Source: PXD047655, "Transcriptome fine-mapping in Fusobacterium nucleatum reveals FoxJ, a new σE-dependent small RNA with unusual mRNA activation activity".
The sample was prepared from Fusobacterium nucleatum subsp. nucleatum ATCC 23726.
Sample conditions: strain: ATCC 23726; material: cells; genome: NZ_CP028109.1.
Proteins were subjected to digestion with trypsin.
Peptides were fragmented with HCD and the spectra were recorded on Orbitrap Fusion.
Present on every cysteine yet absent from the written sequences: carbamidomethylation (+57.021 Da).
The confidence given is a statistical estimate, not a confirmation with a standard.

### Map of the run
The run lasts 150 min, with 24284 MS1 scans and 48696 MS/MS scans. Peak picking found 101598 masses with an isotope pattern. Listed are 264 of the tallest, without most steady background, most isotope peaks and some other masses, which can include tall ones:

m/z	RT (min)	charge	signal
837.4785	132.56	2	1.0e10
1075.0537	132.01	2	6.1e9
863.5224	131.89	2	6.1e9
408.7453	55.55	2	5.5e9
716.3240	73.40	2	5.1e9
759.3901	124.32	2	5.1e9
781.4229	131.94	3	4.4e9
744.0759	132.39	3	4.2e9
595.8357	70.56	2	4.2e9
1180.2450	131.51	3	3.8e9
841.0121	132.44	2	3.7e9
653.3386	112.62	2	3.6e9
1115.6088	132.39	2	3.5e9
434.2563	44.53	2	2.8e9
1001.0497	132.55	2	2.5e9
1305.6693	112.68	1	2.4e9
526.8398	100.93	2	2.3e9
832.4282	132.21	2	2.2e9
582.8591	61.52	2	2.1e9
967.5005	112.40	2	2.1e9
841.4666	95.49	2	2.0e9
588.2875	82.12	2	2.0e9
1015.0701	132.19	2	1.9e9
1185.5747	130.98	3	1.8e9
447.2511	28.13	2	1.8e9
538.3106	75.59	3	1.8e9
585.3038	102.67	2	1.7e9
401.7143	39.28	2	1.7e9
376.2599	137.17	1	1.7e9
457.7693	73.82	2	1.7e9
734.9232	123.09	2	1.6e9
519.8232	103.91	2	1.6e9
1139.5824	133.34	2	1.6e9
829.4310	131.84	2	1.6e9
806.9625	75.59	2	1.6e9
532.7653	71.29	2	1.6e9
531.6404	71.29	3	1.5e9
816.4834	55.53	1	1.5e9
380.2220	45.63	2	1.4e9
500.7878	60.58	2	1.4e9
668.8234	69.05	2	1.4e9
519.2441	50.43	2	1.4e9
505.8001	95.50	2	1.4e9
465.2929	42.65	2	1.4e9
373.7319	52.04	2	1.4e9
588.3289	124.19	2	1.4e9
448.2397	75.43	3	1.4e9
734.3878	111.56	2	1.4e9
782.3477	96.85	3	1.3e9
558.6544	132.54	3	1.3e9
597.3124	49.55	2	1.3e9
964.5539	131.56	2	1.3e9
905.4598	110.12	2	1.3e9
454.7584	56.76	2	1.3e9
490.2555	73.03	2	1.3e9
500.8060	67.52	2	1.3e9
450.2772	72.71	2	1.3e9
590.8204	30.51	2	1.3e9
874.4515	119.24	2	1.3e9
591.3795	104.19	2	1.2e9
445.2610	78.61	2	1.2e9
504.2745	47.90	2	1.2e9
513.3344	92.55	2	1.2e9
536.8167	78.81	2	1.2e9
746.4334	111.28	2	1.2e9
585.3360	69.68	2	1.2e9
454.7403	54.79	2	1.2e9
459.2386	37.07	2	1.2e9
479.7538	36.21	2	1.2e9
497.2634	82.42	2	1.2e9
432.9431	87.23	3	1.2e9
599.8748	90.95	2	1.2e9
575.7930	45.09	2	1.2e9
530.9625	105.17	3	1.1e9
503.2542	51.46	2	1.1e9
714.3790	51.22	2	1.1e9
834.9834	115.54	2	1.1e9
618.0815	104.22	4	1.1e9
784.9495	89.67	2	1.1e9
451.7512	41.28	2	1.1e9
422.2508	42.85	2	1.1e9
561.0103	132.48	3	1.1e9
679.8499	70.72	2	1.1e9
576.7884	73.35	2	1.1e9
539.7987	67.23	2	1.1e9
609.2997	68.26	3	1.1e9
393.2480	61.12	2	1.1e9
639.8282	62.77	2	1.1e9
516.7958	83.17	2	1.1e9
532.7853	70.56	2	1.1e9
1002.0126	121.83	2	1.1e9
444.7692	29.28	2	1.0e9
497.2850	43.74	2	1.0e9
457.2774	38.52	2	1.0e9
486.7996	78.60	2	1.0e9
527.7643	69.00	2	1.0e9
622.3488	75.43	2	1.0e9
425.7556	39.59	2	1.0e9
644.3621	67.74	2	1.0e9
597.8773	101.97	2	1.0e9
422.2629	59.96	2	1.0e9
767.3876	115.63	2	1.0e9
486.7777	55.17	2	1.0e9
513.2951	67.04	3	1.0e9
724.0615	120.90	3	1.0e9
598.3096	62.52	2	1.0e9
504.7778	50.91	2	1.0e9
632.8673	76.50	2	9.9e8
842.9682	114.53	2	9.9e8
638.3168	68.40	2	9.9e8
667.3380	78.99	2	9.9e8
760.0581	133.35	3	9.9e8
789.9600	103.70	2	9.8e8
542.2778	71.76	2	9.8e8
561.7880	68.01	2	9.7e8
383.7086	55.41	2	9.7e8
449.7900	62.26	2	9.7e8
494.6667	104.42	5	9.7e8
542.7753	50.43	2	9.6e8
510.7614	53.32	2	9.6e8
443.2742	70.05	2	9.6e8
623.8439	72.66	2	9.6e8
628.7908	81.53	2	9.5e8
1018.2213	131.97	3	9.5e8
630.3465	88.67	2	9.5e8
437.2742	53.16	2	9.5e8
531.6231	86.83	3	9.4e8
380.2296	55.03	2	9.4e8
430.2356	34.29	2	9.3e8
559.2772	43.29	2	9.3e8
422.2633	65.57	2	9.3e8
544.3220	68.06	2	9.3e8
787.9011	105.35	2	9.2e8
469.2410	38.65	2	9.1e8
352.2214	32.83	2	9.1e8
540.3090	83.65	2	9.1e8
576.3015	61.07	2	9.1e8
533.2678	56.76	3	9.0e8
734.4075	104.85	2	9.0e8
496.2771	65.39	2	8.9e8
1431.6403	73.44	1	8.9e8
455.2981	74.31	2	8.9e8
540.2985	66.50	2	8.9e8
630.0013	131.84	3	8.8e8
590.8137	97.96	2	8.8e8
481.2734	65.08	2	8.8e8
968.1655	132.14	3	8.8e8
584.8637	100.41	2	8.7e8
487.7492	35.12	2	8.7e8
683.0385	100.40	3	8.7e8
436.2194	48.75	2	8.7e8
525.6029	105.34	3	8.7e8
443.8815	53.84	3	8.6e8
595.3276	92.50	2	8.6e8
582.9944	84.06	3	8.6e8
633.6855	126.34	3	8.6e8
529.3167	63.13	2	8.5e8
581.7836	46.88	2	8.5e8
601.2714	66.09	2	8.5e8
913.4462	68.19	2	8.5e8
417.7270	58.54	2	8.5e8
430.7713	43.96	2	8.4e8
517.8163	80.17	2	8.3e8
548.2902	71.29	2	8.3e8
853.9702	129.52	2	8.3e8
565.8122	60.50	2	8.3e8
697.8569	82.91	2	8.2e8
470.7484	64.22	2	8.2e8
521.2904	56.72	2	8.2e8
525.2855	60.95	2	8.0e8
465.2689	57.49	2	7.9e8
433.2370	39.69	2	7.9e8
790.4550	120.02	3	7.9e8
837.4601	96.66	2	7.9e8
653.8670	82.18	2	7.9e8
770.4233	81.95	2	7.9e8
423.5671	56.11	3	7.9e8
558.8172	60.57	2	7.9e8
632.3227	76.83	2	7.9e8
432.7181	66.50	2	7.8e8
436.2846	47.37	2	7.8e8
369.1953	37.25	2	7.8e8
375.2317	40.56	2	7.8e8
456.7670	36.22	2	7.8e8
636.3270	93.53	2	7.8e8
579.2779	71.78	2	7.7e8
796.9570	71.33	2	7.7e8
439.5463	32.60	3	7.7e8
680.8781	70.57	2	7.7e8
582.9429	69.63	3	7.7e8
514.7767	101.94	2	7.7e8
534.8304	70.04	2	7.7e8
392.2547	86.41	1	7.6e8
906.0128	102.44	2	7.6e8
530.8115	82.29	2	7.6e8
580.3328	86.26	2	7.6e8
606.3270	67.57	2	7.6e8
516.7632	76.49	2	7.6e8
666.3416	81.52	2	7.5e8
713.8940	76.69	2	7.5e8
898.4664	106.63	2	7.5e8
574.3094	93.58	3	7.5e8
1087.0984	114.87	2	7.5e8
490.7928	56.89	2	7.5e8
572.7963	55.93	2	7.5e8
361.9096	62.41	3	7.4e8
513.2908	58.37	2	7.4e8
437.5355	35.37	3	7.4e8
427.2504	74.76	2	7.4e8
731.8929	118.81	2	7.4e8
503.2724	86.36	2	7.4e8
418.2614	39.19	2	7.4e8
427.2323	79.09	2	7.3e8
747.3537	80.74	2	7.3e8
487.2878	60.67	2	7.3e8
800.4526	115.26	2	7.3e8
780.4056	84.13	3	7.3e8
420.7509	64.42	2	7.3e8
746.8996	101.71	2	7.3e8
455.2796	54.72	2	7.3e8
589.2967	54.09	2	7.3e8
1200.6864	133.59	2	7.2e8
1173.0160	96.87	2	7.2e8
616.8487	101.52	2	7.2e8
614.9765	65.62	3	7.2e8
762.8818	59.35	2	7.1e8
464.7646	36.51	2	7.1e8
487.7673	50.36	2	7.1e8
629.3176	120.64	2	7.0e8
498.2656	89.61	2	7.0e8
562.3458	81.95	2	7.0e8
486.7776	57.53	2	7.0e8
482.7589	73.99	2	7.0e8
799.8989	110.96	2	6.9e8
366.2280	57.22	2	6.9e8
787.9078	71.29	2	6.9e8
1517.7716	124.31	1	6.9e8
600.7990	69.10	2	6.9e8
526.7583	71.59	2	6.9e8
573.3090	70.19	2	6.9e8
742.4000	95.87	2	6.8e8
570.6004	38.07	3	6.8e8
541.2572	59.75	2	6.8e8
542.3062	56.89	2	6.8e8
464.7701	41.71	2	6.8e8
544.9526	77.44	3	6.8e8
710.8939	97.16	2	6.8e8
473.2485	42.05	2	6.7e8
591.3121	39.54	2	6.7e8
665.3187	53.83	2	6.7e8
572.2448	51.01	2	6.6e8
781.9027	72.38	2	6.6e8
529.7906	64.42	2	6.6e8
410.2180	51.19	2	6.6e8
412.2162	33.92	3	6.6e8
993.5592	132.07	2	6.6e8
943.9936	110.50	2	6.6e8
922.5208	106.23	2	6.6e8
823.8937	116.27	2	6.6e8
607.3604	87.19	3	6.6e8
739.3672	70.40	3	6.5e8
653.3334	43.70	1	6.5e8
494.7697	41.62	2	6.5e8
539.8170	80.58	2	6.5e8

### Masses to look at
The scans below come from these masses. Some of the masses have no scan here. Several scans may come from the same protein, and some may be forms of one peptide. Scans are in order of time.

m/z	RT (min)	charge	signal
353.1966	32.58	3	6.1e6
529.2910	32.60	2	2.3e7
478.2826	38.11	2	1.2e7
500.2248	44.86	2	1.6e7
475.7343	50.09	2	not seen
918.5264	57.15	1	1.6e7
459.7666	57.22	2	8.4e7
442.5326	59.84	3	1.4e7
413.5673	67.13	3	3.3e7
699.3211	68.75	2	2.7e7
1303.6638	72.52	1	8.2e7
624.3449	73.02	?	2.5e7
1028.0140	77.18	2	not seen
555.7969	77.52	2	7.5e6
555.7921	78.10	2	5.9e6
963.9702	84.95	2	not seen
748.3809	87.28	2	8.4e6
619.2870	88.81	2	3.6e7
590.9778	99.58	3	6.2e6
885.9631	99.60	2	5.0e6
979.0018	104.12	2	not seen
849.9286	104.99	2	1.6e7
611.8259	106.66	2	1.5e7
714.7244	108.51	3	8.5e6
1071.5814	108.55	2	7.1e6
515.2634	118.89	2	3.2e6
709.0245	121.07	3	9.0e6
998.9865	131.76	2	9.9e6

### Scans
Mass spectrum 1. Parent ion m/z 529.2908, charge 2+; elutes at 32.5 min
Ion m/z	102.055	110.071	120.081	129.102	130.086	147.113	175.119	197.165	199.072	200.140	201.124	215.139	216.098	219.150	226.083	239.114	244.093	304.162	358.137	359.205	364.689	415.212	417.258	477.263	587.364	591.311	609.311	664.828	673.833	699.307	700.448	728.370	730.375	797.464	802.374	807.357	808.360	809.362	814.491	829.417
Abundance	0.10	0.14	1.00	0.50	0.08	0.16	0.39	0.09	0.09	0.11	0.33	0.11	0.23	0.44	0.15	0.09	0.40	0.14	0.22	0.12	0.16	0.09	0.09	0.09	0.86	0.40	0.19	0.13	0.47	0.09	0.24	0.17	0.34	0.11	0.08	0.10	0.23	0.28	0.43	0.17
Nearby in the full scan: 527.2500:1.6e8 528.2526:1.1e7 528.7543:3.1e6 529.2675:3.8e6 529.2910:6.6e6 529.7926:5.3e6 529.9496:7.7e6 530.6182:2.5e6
Rank 1: NENIGINKR 99%
Protein: ABC transporter, substrate-binding protein, family 5 (HMPREF0397_0075, D5RA40)
Ions assigned:
mz,ion
587.364,y5
814.491,y7
244.093,b2
175.119,y1
700.448,y6
216.098,a2
358.137,b3
226.083,b2-H2O
797.464,y7-NH3
102.055,imm(E)
417.258,y3

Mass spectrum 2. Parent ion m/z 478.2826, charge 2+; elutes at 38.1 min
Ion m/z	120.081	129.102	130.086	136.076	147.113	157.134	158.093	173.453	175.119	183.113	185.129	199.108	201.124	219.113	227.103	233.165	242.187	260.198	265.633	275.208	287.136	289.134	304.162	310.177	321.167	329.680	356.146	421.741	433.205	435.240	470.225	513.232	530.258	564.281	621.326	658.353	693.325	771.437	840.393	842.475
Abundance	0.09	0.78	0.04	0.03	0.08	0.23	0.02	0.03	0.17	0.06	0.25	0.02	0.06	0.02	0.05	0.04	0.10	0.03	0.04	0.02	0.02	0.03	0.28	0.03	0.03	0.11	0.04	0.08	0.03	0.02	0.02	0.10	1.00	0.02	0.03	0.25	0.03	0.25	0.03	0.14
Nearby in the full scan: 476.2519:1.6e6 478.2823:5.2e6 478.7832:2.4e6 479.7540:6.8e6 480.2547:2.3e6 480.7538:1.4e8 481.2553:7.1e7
Rank 1: IALKPEER 99%
Protein: ABC transporter, substrate-binding protein, family 5 (HMPREF0397_0075, D5RA40)
Ions assigned:
mz,ion
530.258,y4
304.162,y2
658.353,y5
771.437,y6
185.129,b2
157.134,a2
175.119,y1
842.475,y7
329.680,y5^2
513.232,y4-NH3
242.187,internal LK
421.741,y7^2
227.103,internal PE
356.146,internal PEE
265.633,y4^2
321.167,y5-NH3^2
433.205,y3
199.108,internal PE-CO
287.136,y2-NH3
158.093,y1-NH3

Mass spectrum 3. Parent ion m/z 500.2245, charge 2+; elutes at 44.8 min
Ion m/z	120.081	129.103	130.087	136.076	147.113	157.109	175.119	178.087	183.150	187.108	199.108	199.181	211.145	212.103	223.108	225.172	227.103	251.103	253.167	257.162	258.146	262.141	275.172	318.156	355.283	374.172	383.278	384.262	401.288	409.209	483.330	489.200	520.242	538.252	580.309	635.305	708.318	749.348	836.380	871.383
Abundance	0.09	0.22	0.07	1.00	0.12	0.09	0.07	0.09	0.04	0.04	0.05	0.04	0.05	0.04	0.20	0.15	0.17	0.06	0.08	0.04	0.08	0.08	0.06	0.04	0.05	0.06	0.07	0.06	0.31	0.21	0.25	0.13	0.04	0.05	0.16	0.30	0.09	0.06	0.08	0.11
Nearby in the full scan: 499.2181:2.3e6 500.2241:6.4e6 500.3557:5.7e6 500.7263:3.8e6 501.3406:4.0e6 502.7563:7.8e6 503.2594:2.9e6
Rank 1: YSNPEFDK 99%
Protein: ABC transporter, substrate-binding protein, family 5 (HMPREF0397_0075, D5RA40)
Ions assigned:
mz,ion
136.076,imm(Y)
635.305,y5
129.103,y1-H2O
409.209,y3
223.108,a2
227.103,internal PE
489.200,internal PEFD
147.113,y1
120.081,imm(F)
836.380,y7
262.141,y2
130.087,y1-NH3
749.348,y6
374.172,internal PEF
251.103,b2
199.108,internal PE-CO
538.252,y4
212.103,internal NP
318.156,y5^2
520.242,y4-H2O

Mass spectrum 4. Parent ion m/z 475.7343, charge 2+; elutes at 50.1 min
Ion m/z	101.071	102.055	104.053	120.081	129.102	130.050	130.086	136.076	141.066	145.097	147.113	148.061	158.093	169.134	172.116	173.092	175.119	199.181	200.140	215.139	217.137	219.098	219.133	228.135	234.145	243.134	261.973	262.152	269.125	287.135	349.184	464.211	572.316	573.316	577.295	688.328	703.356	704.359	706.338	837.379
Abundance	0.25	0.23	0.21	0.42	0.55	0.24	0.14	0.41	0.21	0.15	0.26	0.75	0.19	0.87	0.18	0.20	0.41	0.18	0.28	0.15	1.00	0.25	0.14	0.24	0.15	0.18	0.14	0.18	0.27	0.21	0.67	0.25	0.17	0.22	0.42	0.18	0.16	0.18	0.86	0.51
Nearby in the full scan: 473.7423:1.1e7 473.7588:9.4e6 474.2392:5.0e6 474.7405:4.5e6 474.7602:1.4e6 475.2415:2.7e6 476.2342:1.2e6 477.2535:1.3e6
Rank 1: IMELDSSR 99%
Protein: Citrate transporter (HMPREF0397_1782, D5REZ7)
Ions assigned:
mz,ion
217.137,a2
706.338,y6
349.184,y3
837.379,y7
577.295,y5
175.119,y1
464.211,y4
102.055,imm(E)
104.053,imm(M)
158.093,y1-NH3
688.328,y6-H2O
262.152,y2

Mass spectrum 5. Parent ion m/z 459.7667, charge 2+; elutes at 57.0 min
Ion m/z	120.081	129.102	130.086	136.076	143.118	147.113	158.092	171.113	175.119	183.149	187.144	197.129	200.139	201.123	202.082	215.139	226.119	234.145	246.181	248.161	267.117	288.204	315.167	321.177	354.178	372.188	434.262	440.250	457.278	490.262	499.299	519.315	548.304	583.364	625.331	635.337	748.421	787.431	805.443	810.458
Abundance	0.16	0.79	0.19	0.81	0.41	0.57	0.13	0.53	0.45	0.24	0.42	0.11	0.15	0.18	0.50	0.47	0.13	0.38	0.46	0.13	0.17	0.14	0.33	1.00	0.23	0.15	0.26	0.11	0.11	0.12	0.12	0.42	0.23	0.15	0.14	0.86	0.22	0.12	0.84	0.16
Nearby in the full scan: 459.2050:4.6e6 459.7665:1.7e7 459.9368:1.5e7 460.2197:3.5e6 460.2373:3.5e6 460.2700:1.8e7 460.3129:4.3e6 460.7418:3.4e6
Rank 1: LGLSNISSK 99%
Protein: Serine protease (FN1950, Q8R6D6)
Ions assigned:
mz,ion
321.177,y3
635.337,y6
805.443,y8
129.102,y1-H2O
147.113,y1
171.113,b2
202.082,internal SN
143.118,a2
234.145,y2
315.167,internal LSN
434.262,y4
548.304,y5
748.421,y7
130.086,y1-NH3
201.123,internal LS
372.188,internal GLSN
787.431,y8-H2O

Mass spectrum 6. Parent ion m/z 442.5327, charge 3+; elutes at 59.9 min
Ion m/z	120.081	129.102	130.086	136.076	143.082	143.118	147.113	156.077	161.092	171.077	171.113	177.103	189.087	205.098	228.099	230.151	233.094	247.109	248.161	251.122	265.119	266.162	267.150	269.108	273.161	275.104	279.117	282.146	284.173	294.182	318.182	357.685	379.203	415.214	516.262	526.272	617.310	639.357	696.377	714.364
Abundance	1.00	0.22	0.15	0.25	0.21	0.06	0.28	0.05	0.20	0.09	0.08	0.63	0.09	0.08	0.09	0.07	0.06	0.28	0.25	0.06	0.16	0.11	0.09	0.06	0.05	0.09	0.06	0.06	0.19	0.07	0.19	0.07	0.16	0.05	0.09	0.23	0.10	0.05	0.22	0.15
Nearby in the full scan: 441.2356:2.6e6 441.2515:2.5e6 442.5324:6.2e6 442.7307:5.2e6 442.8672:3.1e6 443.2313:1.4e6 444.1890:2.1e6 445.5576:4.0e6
Rank 1: GFEYDPTTMHK 99%
Protein: ABC transporter, substrate-binding protein, family 5 (HMPREF0397_0075, D5RA40)
Ions assigned:
mz,ion
120.081,imm(F)
177.103,a2
147.113,y1
136.076,imm(Y)
129.102,y1-H2O
284.173,y2
130.086,y1-NH3
714.364,y6
266.162,y2-H2O
617.310,y5
516.262,y4
205.098,b2
357.685,y6^2
233.094,internal TM
269.108,internal MH
415.214,y3
Probable second peptide in the scan: STGIFMTK [z=2] - b2 189.087, y2 248.161, y3 379.203, y4 526.272, y5 639.357, y6 696.377

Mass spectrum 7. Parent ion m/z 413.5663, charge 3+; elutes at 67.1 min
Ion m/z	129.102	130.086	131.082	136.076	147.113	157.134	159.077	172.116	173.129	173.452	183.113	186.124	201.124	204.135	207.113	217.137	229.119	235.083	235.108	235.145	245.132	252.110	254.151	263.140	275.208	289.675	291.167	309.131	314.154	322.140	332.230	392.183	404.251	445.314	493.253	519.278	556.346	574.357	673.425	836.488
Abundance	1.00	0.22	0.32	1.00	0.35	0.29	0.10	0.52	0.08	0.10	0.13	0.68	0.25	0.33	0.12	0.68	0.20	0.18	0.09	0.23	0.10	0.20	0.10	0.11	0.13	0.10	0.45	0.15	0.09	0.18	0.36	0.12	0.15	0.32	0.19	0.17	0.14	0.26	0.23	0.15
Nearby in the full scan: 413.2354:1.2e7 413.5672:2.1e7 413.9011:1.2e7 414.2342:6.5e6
Rank 1: MLSAYVEIGKK 50%; or MLSAYVELGKK 50%
Protein: Serine protease (FN1950, Q8R6D6)
Ions assigned (top candidate):
mz,ion
136.076,imm(Y)
129.102,y1-H2O
217.137,a2
332.230,y3
147.113,y1
445.314,y4
574.357,y5
673.425,y6
130.086,y1-NH3
322.140,internal SAY
836.488,y7
556.346,y5-H2O
275.208,y2
392.183,internal YVE
245.132,b2
314.154,b3-H2O
Probable second peptide in the scan: AINHGLIDLSGK [z=3] - y2 204.135, y3 291.167, y4 404.251, b5 493.253, y5 519.278

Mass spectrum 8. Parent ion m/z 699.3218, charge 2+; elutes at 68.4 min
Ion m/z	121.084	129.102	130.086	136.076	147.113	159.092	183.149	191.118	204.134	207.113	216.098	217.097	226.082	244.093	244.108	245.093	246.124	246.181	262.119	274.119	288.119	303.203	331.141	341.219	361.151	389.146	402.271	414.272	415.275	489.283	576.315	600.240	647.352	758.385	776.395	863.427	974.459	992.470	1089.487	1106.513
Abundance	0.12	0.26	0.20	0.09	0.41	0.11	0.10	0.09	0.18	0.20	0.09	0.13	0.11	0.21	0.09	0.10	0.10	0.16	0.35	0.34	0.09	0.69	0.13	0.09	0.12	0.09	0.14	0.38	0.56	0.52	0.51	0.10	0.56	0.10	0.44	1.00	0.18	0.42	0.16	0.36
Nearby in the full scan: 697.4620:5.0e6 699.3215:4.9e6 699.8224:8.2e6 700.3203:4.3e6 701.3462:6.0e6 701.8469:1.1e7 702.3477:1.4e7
Rank 1: GSFNESEASWGVK 99%
Protein: Serine protease (FN1950, Q8R6D6)
Ions assigned:
mz,ion
863.427,y8
303.203,y3
647.352,y6
489.283,y4
576.315,y5
776.395,y7
992.470,y9
147.113,y1
1106.513,y10
262.119,internal FN
274.119,b3-H2O
129.102,y1-H2O
244.093,internal NE
130.086,y1-NH3
974.459,y9-H2O
246.181,y2
1089.487,y10-NH3
331.141,internal SWG
226.082,internal NE-H2O
159.092,imm(W)
758.385,y7-H2O
244.108,internal WG
216.098,internal NE-CO
389.146,b4-NH3
288.119,internal SEA

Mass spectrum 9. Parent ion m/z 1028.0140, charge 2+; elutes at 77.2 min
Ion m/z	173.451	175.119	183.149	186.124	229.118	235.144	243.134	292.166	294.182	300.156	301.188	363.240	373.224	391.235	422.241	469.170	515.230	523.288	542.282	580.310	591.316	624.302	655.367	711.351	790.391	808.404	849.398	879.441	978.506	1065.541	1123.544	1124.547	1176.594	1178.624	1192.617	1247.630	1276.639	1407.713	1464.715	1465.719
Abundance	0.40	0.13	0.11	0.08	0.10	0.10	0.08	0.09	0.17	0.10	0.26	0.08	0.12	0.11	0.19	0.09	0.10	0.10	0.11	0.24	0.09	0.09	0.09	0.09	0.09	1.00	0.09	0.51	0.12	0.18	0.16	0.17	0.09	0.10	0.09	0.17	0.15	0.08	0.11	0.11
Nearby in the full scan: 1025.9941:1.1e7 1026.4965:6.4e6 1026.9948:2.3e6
Rank 1: KYVEAGNDLSVAPMGTGAFK 99%
Protein: ABC transporter, substrate-binding protein, family 5 (HMPREF0397_0075, D5RA40)
Ions assigned:
mz,ion
808.404,y8
879.441,y9
580.310,y6
422.241,y4
1065.541,y11
294.182,y2
1247.630,b12
978.506,y10
373.224,b3-H2O
1465.719,y15 13C
391.235,b3
1464.715,y15
1178.624,y12
515.230,internal PMGTGA
229.118,internal VE
523.288,y5
300.156,internal VEA
711.351,y7
790.391,y8-H2O
292.166,b2
591.316,b5
1176.594,b11
363.240,a3

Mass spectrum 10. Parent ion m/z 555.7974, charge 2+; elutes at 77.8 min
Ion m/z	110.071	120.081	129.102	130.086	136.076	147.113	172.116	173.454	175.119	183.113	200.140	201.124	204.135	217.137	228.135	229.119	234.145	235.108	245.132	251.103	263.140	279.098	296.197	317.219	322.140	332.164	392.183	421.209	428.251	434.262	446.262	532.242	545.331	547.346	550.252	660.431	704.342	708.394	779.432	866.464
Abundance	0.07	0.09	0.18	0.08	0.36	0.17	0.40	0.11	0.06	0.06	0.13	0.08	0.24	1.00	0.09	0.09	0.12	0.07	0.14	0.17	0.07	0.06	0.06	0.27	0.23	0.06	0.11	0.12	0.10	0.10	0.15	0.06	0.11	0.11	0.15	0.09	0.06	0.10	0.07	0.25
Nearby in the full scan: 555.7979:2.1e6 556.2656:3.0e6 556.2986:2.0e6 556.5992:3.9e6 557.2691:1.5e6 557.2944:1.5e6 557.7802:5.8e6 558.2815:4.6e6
Rank 1: MLSAYVEIGK 50%; or MLSAYVELGK 50%
Protein: Serine protease (FN1950, Q8R6D6)
Ions assigned (top candidate):
mz,ion
217.137,a2
136.076,imm(Y)
317.219,y3
866.464,y8
204.135,y2
322.140,internal SAY
129.102,y1-H2O
147.113,y1
446.262,y4
245.132,b2
421.209,internal SAYV
392.183,internal YVE
545.331,y5
708.394,y6
428.251,y4-H2O
229.119,internal VE
130.086,y1-NH3
201.124,internal LS
779.432,y7
263.140,internal YV
235.108,internal AY
183.113,internal LS-H2O
332.164,b3

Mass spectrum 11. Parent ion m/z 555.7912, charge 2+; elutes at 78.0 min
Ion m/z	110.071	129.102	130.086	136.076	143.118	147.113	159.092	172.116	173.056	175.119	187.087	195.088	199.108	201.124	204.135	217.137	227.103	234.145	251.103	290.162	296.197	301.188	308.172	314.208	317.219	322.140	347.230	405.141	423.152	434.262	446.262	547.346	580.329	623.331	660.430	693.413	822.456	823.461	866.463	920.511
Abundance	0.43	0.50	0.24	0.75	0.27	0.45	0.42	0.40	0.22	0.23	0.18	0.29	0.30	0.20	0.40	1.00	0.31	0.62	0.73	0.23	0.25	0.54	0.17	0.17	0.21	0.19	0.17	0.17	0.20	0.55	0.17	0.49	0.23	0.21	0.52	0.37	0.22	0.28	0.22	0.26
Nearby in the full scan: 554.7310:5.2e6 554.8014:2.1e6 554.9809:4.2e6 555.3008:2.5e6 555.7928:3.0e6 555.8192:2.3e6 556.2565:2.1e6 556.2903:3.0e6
Rank 1: MLSAYVEIGK 75%; or MLSAYVELGK 15%
Protein: Serine protease (FN1950, Q8R6D6)
Ions assigned (top candidate):
mz,ion
217.137,a2
136.076,imm(Y)
129.102,y1-H2O
147.113,y1
204.135,y2
130.086,y1-NH3
866.463,y8
317.219,y3
322.140,internal SAY
446.262,y4

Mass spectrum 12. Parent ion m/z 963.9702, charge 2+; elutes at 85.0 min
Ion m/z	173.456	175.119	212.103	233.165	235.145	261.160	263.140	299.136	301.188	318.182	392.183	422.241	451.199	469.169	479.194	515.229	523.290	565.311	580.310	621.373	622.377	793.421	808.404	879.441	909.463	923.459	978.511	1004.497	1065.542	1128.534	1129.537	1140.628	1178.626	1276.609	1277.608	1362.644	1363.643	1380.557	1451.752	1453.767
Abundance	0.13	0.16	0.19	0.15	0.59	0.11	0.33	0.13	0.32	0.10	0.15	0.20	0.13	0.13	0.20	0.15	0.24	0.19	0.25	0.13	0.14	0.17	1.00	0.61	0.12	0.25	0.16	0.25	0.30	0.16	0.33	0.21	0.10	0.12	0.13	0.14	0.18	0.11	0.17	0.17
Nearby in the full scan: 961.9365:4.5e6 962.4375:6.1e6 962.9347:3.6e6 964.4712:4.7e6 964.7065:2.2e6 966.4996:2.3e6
Compared with scan 9, this peptide measures about 128.09 Da lighter. The peaks in common include that scan's y4, y5, y6, y8, y9, y10, y11 and y12. Moved by the same mass: that scan's b3 to 263.140 (b2 here).
Rank 1: YVEAGNDLSVAPMGTGAFK 99%
Protein: ABC transporter, substrate-binding protein, family 5 (HMPREF0397_0075, D5RA40)
Ions assigned:
mz,ion
808.404,y8
879.441,y9
235.145,a2
263.140,b2
1065.542,y11
580.310,y6
523.290,y5
422.241,y4
978.511,y10
392.183,b3
515.229,internal PMGTGA
1178.626,y12

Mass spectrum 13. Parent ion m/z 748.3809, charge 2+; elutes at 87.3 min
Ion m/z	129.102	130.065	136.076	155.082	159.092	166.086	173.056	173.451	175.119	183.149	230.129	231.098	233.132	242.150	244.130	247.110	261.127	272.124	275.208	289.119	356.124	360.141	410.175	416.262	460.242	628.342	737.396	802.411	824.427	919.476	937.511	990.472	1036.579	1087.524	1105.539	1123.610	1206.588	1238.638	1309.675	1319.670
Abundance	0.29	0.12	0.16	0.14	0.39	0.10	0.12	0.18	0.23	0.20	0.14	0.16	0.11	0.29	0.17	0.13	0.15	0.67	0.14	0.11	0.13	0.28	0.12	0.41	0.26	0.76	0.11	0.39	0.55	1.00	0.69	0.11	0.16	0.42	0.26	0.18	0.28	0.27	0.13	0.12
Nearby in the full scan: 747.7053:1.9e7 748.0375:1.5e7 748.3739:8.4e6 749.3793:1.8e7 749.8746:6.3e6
Rank 1: WADSVISTGLQYR 99%
Protein: Serine protease (FN1950, Q8R6D6)
Ions assigned:
mz,ion
937.511,y8
824.427,y7
159.092,imm(W)
1238.638,y11
175.119,y1
1123.610,y10
136.076,imm(Y)
1036.579,y9
230.129,a2
1309.675,y12
737.396,y6
Probable second peptide in the scan: DGVIQYVM(ox)LTGEPGHPDAVAR [z=3] - b2 173.056, b3 272.124, y4 416.262, y6 628.342, y9 919.476, y11 1105.539, y12 1206.588, y13 1319.670

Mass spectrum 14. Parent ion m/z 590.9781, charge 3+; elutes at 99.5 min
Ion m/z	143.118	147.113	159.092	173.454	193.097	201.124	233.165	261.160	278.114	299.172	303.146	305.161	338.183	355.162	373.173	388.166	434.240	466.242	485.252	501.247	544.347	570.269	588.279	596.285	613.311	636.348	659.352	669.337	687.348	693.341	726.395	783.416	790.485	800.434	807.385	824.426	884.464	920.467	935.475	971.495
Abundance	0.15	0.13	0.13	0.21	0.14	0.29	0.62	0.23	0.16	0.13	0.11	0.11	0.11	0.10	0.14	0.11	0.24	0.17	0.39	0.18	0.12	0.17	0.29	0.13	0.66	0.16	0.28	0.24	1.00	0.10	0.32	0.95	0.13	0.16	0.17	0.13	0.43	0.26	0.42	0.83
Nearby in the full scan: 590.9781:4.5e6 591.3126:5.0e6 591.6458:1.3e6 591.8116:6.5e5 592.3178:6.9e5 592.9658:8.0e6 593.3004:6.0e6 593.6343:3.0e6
Rank 1: KWADSVISTGLQYRF 99%
Protein: Serine protease (FN1950, Q8R6D6)
Ions assigned:
mz,ion
687.348,b6
783.416,y6
971.495,y8
613.311,y4
884.464,y7
485.252,y3
726.395,y5
588.279,b5
201.124,internal IS
659.352,a6
669.337,b6-H2O
501.247,b4
570.269,b5-H2O
800.434,b7
373.173,internal ADSV
159.092,imm(W)
596.285,y4-NH3
299.172,internal GLQ
305.161,y2-NH3
Probable second peptide in the scan: FLLNCVWTK [z=2] - y1 147.113, b2 261.160, y3 434.240, y5 693.341, y6 807.385, y7 920.467

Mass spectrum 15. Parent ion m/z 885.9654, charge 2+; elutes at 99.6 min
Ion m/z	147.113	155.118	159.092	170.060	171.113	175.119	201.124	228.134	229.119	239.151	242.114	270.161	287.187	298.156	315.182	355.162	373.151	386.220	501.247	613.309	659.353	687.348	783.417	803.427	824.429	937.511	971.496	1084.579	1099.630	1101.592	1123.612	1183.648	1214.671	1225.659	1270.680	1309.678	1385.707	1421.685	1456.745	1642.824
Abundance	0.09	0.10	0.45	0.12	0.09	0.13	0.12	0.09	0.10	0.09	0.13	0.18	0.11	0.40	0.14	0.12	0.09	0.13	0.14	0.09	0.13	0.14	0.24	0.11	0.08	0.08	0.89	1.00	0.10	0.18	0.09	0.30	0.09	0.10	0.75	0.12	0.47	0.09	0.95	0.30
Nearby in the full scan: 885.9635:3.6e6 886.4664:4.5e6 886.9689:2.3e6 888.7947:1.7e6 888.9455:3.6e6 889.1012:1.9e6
Same neutral mass as scan 14, at another charge and at about the same time. Shared peaks include scan 14's b4, b6, y4, y6 and y8.
Rank 1: KWADSVISTGLQYRF 99%
Protein: Serine protease (FN1950, Q8R6D6)
Ions assigned:
mz,ion
1084.579,y9
1456.745,y13
971.496,y8
1270.680,y11
1385.707,y12
159.092,imm(W)
298.156,b2-NH3
1642.824,y14
1183.648,y10
783.417,y6
687.348,b6
315.182,b2
501.247,b4
386.220,b3
659.353,a6
201.124,internal IS
803.427,b14^2
287.187,a2
171.113,internal GL
613.309,y4
373.151,internal WAD

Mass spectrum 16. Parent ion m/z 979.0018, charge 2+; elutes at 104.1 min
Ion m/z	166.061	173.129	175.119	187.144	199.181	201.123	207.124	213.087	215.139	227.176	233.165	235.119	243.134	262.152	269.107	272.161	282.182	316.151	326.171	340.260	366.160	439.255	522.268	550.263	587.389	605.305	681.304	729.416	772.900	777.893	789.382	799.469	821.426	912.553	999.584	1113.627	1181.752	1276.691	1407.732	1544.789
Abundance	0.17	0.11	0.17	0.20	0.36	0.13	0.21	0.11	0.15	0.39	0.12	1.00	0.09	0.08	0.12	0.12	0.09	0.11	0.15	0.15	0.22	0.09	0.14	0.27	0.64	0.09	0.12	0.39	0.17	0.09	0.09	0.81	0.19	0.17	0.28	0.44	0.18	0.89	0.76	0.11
Rank 1: SLDPHMYNSIPDLLVSR 99%
Protein: ABC transporter, substrate-binding protein, family 5 (HMPREF0397_0075, D5RA40)
Ions assigned:
mz,ion
235.119,internal PH
1276.691,y11
799.469,y7
1407.732,y12
587.389,y5
1113.627,y10
227.176,internal LL
199.181,internal LL-CO
999.584,y9
550.263,b5
366.160,internal PHM
207.124,internal PH-CO
821.426,y14^2
772.900,y13^2
175.119,y1
912.553,y8
326.171,internal LDP
522.268,a5
201.123,b2
681.304,b6
269.107,internal HM
316.151,b3
173.129,a2
213.087,internal DP
1544.789,y13
439.255,internal IPDL
262.152,y2

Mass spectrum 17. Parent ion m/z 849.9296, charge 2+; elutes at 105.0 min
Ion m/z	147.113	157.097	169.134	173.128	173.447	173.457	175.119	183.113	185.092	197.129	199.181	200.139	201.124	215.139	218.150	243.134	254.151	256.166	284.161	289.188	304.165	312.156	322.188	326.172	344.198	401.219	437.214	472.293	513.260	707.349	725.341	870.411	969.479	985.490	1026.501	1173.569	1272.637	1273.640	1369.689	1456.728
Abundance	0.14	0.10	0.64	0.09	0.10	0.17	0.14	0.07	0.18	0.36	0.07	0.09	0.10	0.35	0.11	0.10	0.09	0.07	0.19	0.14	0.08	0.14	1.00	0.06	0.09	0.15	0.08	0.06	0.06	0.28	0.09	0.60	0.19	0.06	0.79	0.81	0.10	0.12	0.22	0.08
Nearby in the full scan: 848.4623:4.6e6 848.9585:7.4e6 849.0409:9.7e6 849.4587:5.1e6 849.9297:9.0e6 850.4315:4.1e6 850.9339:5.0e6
Rank 1: EISPVFGVYGNVDFR 50%; or ELSPVFGVYGNVDFR 50%
Protein: Serine protease (FN1950, Q8R6D6)
Ions assigned (top candidate):
mz,ion
322.188,y2
1173.569,y10
1026.501,y9
169.134,internal PV-CO
870.411,y7
197.129,internal PV
215.139,a2
707.349,y6
1369.689,y12
969.479,y8
284.161,internal SPV
185.092,internal SP
401.219,internal PVFG
312.156,b3-H2O
175.119,y1
1273.640,y11 13C
243.134,b2
201.124,internal IS
157.097,internal GV
1272.637,y11
344.198,internal PVF
173.128,internal IS-CO
437.214,y3
1456.728,y13
304.165,internal VFG
183.113,internal IS-H2O

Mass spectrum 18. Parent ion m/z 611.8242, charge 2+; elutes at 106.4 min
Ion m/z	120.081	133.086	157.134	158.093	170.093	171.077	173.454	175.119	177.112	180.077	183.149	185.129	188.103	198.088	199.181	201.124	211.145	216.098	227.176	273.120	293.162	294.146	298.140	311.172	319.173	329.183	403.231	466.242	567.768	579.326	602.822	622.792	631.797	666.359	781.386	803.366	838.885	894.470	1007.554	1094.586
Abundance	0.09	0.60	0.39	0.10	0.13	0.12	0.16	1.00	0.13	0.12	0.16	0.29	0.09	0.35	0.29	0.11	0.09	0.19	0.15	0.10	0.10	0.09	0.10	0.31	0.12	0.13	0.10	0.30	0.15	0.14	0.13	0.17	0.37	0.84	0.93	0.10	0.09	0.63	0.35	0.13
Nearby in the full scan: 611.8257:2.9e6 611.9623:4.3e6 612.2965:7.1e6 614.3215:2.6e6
Rank 1: QSIIDSIFSGR 99%
Protein: ABC transporter, substrate-binding protein, family 5 (HMPREF0397_0075, D5RA40)
Ions assigned:
mz,ion
175.119,y1
781.386,y7
666.359,y6
894.470,y8
198.088,b2-H2O
1007.554,y9
311.172,b3-H2O
466.242,y4
199.181,internal II-CO
216.098,b2
227.176,internal II
579.326,y5
329.183,b3
1094.586,y10
602.822,p-H2O^2
319.173,y3
201.124,internal SI
158.093,y1-NH3
188.103,a2
120.081,imm(F)

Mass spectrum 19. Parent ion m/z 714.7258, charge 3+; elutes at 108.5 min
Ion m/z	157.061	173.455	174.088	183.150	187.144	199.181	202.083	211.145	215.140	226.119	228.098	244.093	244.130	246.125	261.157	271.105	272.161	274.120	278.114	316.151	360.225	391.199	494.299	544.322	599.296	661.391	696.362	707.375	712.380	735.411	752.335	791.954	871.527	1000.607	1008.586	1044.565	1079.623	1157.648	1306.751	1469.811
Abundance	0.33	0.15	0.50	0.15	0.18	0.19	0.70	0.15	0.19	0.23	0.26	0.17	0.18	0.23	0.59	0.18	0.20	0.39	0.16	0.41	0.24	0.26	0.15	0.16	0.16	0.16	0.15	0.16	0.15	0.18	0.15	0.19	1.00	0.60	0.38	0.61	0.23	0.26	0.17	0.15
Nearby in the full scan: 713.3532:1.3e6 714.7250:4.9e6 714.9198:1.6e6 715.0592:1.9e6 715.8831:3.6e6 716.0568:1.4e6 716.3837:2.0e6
Rank 1: NSSSALLYNLAHPITSIVNK 99%
Protein: ABC transporter, substrate-binding protein, family 5 (HMPREF0397_0075, D5RA40)
Ions assigned:
mz,ion
871.527,y8
202.083,b2
261.157,y2
174.088,a2
1008.586,y9
391.199,internal LYN
360.225,y3
1079.623,y10
272.161,y5-NH3^2
215.140,internal IT
791.954,y14^2
271.105,b3-H2O
735.411,y13^2
244.130,y2-NH3
187.144,internal IT-CO
1306.751,y12
278.114,internal YN
661.391,y6
211.145,internal PI
1469.811,y13
183.150,internal PI-CO

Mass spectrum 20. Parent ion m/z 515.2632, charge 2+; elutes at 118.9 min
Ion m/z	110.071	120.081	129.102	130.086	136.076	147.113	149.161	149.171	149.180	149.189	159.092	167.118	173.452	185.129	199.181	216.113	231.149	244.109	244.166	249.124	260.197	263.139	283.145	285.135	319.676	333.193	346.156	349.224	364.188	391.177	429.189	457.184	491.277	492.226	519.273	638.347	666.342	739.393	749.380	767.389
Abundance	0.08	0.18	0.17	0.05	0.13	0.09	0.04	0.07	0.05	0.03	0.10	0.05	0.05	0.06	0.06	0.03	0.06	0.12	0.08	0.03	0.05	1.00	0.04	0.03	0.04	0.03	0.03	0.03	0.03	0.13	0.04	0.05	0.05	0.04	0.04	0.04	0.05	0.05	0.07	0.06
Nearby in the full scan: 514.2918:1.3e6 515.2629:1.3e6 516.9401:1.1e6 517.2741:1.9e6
Rank 1: KFGWFTPF 95%
Protein: Serine protease (FN1950, Q8R6D6)
Ions assigned:
mz,ion
263.139,y2
120.081,imm(F)
391.177,internal FGW
244.109,internal GW
159.092,imm(W)
749.380,b6-H2O
767.389,b6
739.393,a6
666.342,b5
491.277,a4
492.226,internal GWFT
638.347,a5
519.273,b4
333.193,b3
364.188,y3
249.124,internal FT
216.113,internal GW-CO

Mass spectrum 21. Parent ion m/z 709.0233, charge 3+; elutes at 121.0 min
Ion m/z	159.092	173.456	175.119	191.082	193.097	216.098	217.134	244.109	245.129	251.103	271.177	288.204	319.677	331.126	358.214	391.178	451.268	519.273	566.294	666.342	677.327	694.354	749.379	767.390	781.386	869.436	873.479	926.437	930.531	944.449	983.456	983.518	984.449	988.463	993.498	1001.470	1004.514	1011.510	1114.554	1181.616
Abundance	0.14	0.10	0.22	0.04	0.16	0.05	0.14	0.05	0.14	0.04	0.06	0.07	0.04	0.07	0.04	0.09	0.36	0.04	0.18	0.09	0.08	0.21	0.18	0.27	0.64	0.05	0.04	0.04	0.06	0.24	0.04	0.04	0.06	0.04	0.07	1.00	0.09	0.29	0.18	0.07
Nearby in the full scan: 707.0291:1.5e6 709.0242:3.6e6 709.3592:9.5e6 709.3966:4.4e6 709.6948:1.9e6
Compared with scan 20, the neutral mass is about 1095.54 Da heavier. The peaks in common include that scan's b4, b5 and b6.
Rank 1: KFGWFTPFIGYSQDYLR 99%
Protein: Serine protease (FN1950, Q8R6D6)
Ions assigned:
mz,ion
1001.470,y8
781.386,y6
451.268,y3
1011.510,b8
767.390,b6
944.449,y7
175.119,y1
694.354,y5
749.379,b6-H2O
1114.554,y9
566.294,y4
245.129,internal PF
159.092,imm(W)
217.134,internal PF-CO
391.178,internal FGW
666.342,b5
677.327,y5-NH3
288.204,y2
331.126,internal SQD
993.498,b8-H2O
1181.616,b10
984.449,y8-NH3
271.177,y2-NH3
244.109,internal GW
216.098,internal SQ
251.103,internal YS
519.273,b4
926.437,y7-H2O
983.456,y8-H2O
983.518,a8
358.214,internal PFI

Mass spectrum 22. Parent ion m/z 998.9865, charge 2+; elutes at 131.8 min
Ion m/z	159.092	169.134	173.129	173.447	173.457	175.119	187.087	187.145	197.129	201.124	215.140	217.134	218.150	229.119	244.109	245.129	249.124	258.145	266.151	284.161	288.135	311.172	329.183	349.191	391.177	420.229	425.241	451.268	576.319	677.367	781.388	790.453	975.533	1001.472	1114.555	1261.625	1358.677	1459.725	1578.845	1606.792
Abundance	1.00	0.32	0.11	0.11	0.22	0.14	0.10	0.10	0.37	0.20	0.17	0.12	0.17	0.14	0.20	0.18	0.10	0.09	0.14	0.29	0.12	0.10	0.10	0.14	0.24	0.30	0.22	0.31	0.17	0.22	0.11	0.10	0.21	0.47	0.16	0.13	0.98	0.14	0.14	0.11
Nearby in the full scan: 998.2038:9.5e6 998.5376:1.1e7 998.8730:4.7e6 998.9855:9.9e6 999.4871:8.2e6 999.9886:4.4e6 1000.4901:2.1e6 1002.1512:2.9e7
Compared with scan 21, this peptide measures about 128.09 Da lighter. Shared peaks include that scan's y1, y3, y6, y8 and y9. Moved by the same mass: scan 21's b4 to 391.177 (b3 here).
Rank 1: FGWFTPFIGYSQDYLR 99%
Protein: Serine protease (FN1950, Q8R6D6)
Ions assigned:
mz,ion
159.092,imm(W)
1358.677,y11
1001.472,y8
451.268,y3
391.177,b3
244.109,internal GW
245.129,internal PF
1114.555,y9
1459.725,y12
175.119,y1
1261.625,y10
217.134,internal PF-CO
781.388,y6
1606.792,y13
249.124,internal FT
187.087,b2-H2O

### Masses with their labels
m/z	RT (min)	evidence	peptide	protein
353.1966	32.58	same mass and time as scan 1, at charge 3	NENIGINKR	ABC transporter, substrate-binding protein, family 5 (D5RA40)
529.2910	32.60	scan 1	NENIGINKR	ABC transporter, substrate-binding protein, family 5 (D5RA40)
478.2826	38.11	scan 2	IALKPEER	ABC transporter, substrate-binding protein, family 5 (D5RA40)
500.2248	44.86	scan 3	YSNPEFDK	ABC transporter, substrate-binding protein, family 5 (D5RA40)
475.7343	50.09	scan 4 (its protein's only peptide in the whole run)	IMELDSSR	Citrate transporter (D5REZ7) (rests on one peptide)
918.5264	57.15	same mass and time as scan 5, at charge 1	LGLSNISSK	Serine protease (Q8R6D6)
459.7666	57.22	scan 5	LGLSNISSK	Serine protease (Q8R6D6)
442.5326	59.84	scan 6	GFEYDPTTMHK	ABC transporter, substrate-binding protein, family 5 (D5RA40)
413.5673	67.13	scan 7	MLSAYVEIGKK (I or L uncertain)	Serine protease (Q8R6D6)
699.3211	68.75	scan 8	GSFNESEASWGVK	Serine protease (Q8R6D6)
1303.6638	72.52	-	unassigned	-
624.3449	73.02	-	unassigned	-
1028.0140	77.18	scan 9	KYVEAGNDLSVAPMGTGAFK	ABC transporter, substrate-binding protein, family 5 (D5RA40)
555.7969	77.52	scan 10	MLSAYVEIGK (I or L uncertain)	Serine protease (Q8R6D6)
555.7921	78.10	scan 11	MLSAYVEIGK (I or L uncertain)	Serine protease (Q8R6D6)
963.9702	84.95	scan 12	YVEAGNDLSVAPMGTGAFK	ABC transporter, substrate-binding protein, family 5 (D5RA40)
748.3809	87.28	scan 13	WADSVISTGLQYR	Serine protease (Q8R6D6)
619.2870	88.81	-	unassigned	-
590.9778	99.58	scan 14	KWADSVISTGLQYRF	Serine protease (Q8R6D6)
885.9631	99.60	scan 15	KWADSVISTGLQYRF	Serine protease (Q8R6D6)
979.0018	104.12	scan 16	SLDPHMYNSIPDLLVSR	ABC transporter, substrate-binding protein, family 5 (D5RA40)
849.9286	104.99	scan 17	EISPVFGVYGNVDFR (I or L uncertain)	Serine protease (Q8R6D6)
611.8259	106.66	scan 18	QSIIDSIFSGR	ABC transporter, substrate-binding protein, family 5 (D5RA40)
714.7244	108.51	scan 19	NSSSALLYNLAHPITSIVNK	ABC transporter, substrate-binding protein, family 5 (D5RA40)
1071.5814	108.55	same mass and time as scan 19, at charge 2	NSSSALLYNLAHPITSIVNK	ABC transporter, substrate-binding protein, family 5 (D5RA40)
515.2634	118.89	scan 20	KFGWFTPF	Serine protease (Q8R6D6)
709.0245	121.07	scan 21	KFGWFTPFIGYSQDYLR	Serine protease (Q8R6D6)
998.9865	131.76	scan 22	FGWFTPFIGYSQDYLR	Serine protease (Q8R6D6)

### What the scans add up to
- Scans 1, 2, 3, 6, 9, 12, 16, 18 and 19: 9 peptides of ABC transporter, substrate-binding protein, family 5 (HMPREF0397_0075, D5RA40). These scans cover residues 41-57, 146-185, 291-301, 427-434, 441-448, 472-480 and 483-493 of its 500 residues.
- Scans 5, 7, 8, 10, 11, 13, 14, 15, 17, 20, 21 and 22: 10 peptides of Serine protease (FN1950, Q8R6D6). These scans cover residues 751-759, 782-808, 810-822, 897-911 and 916-930 of its 930 residues.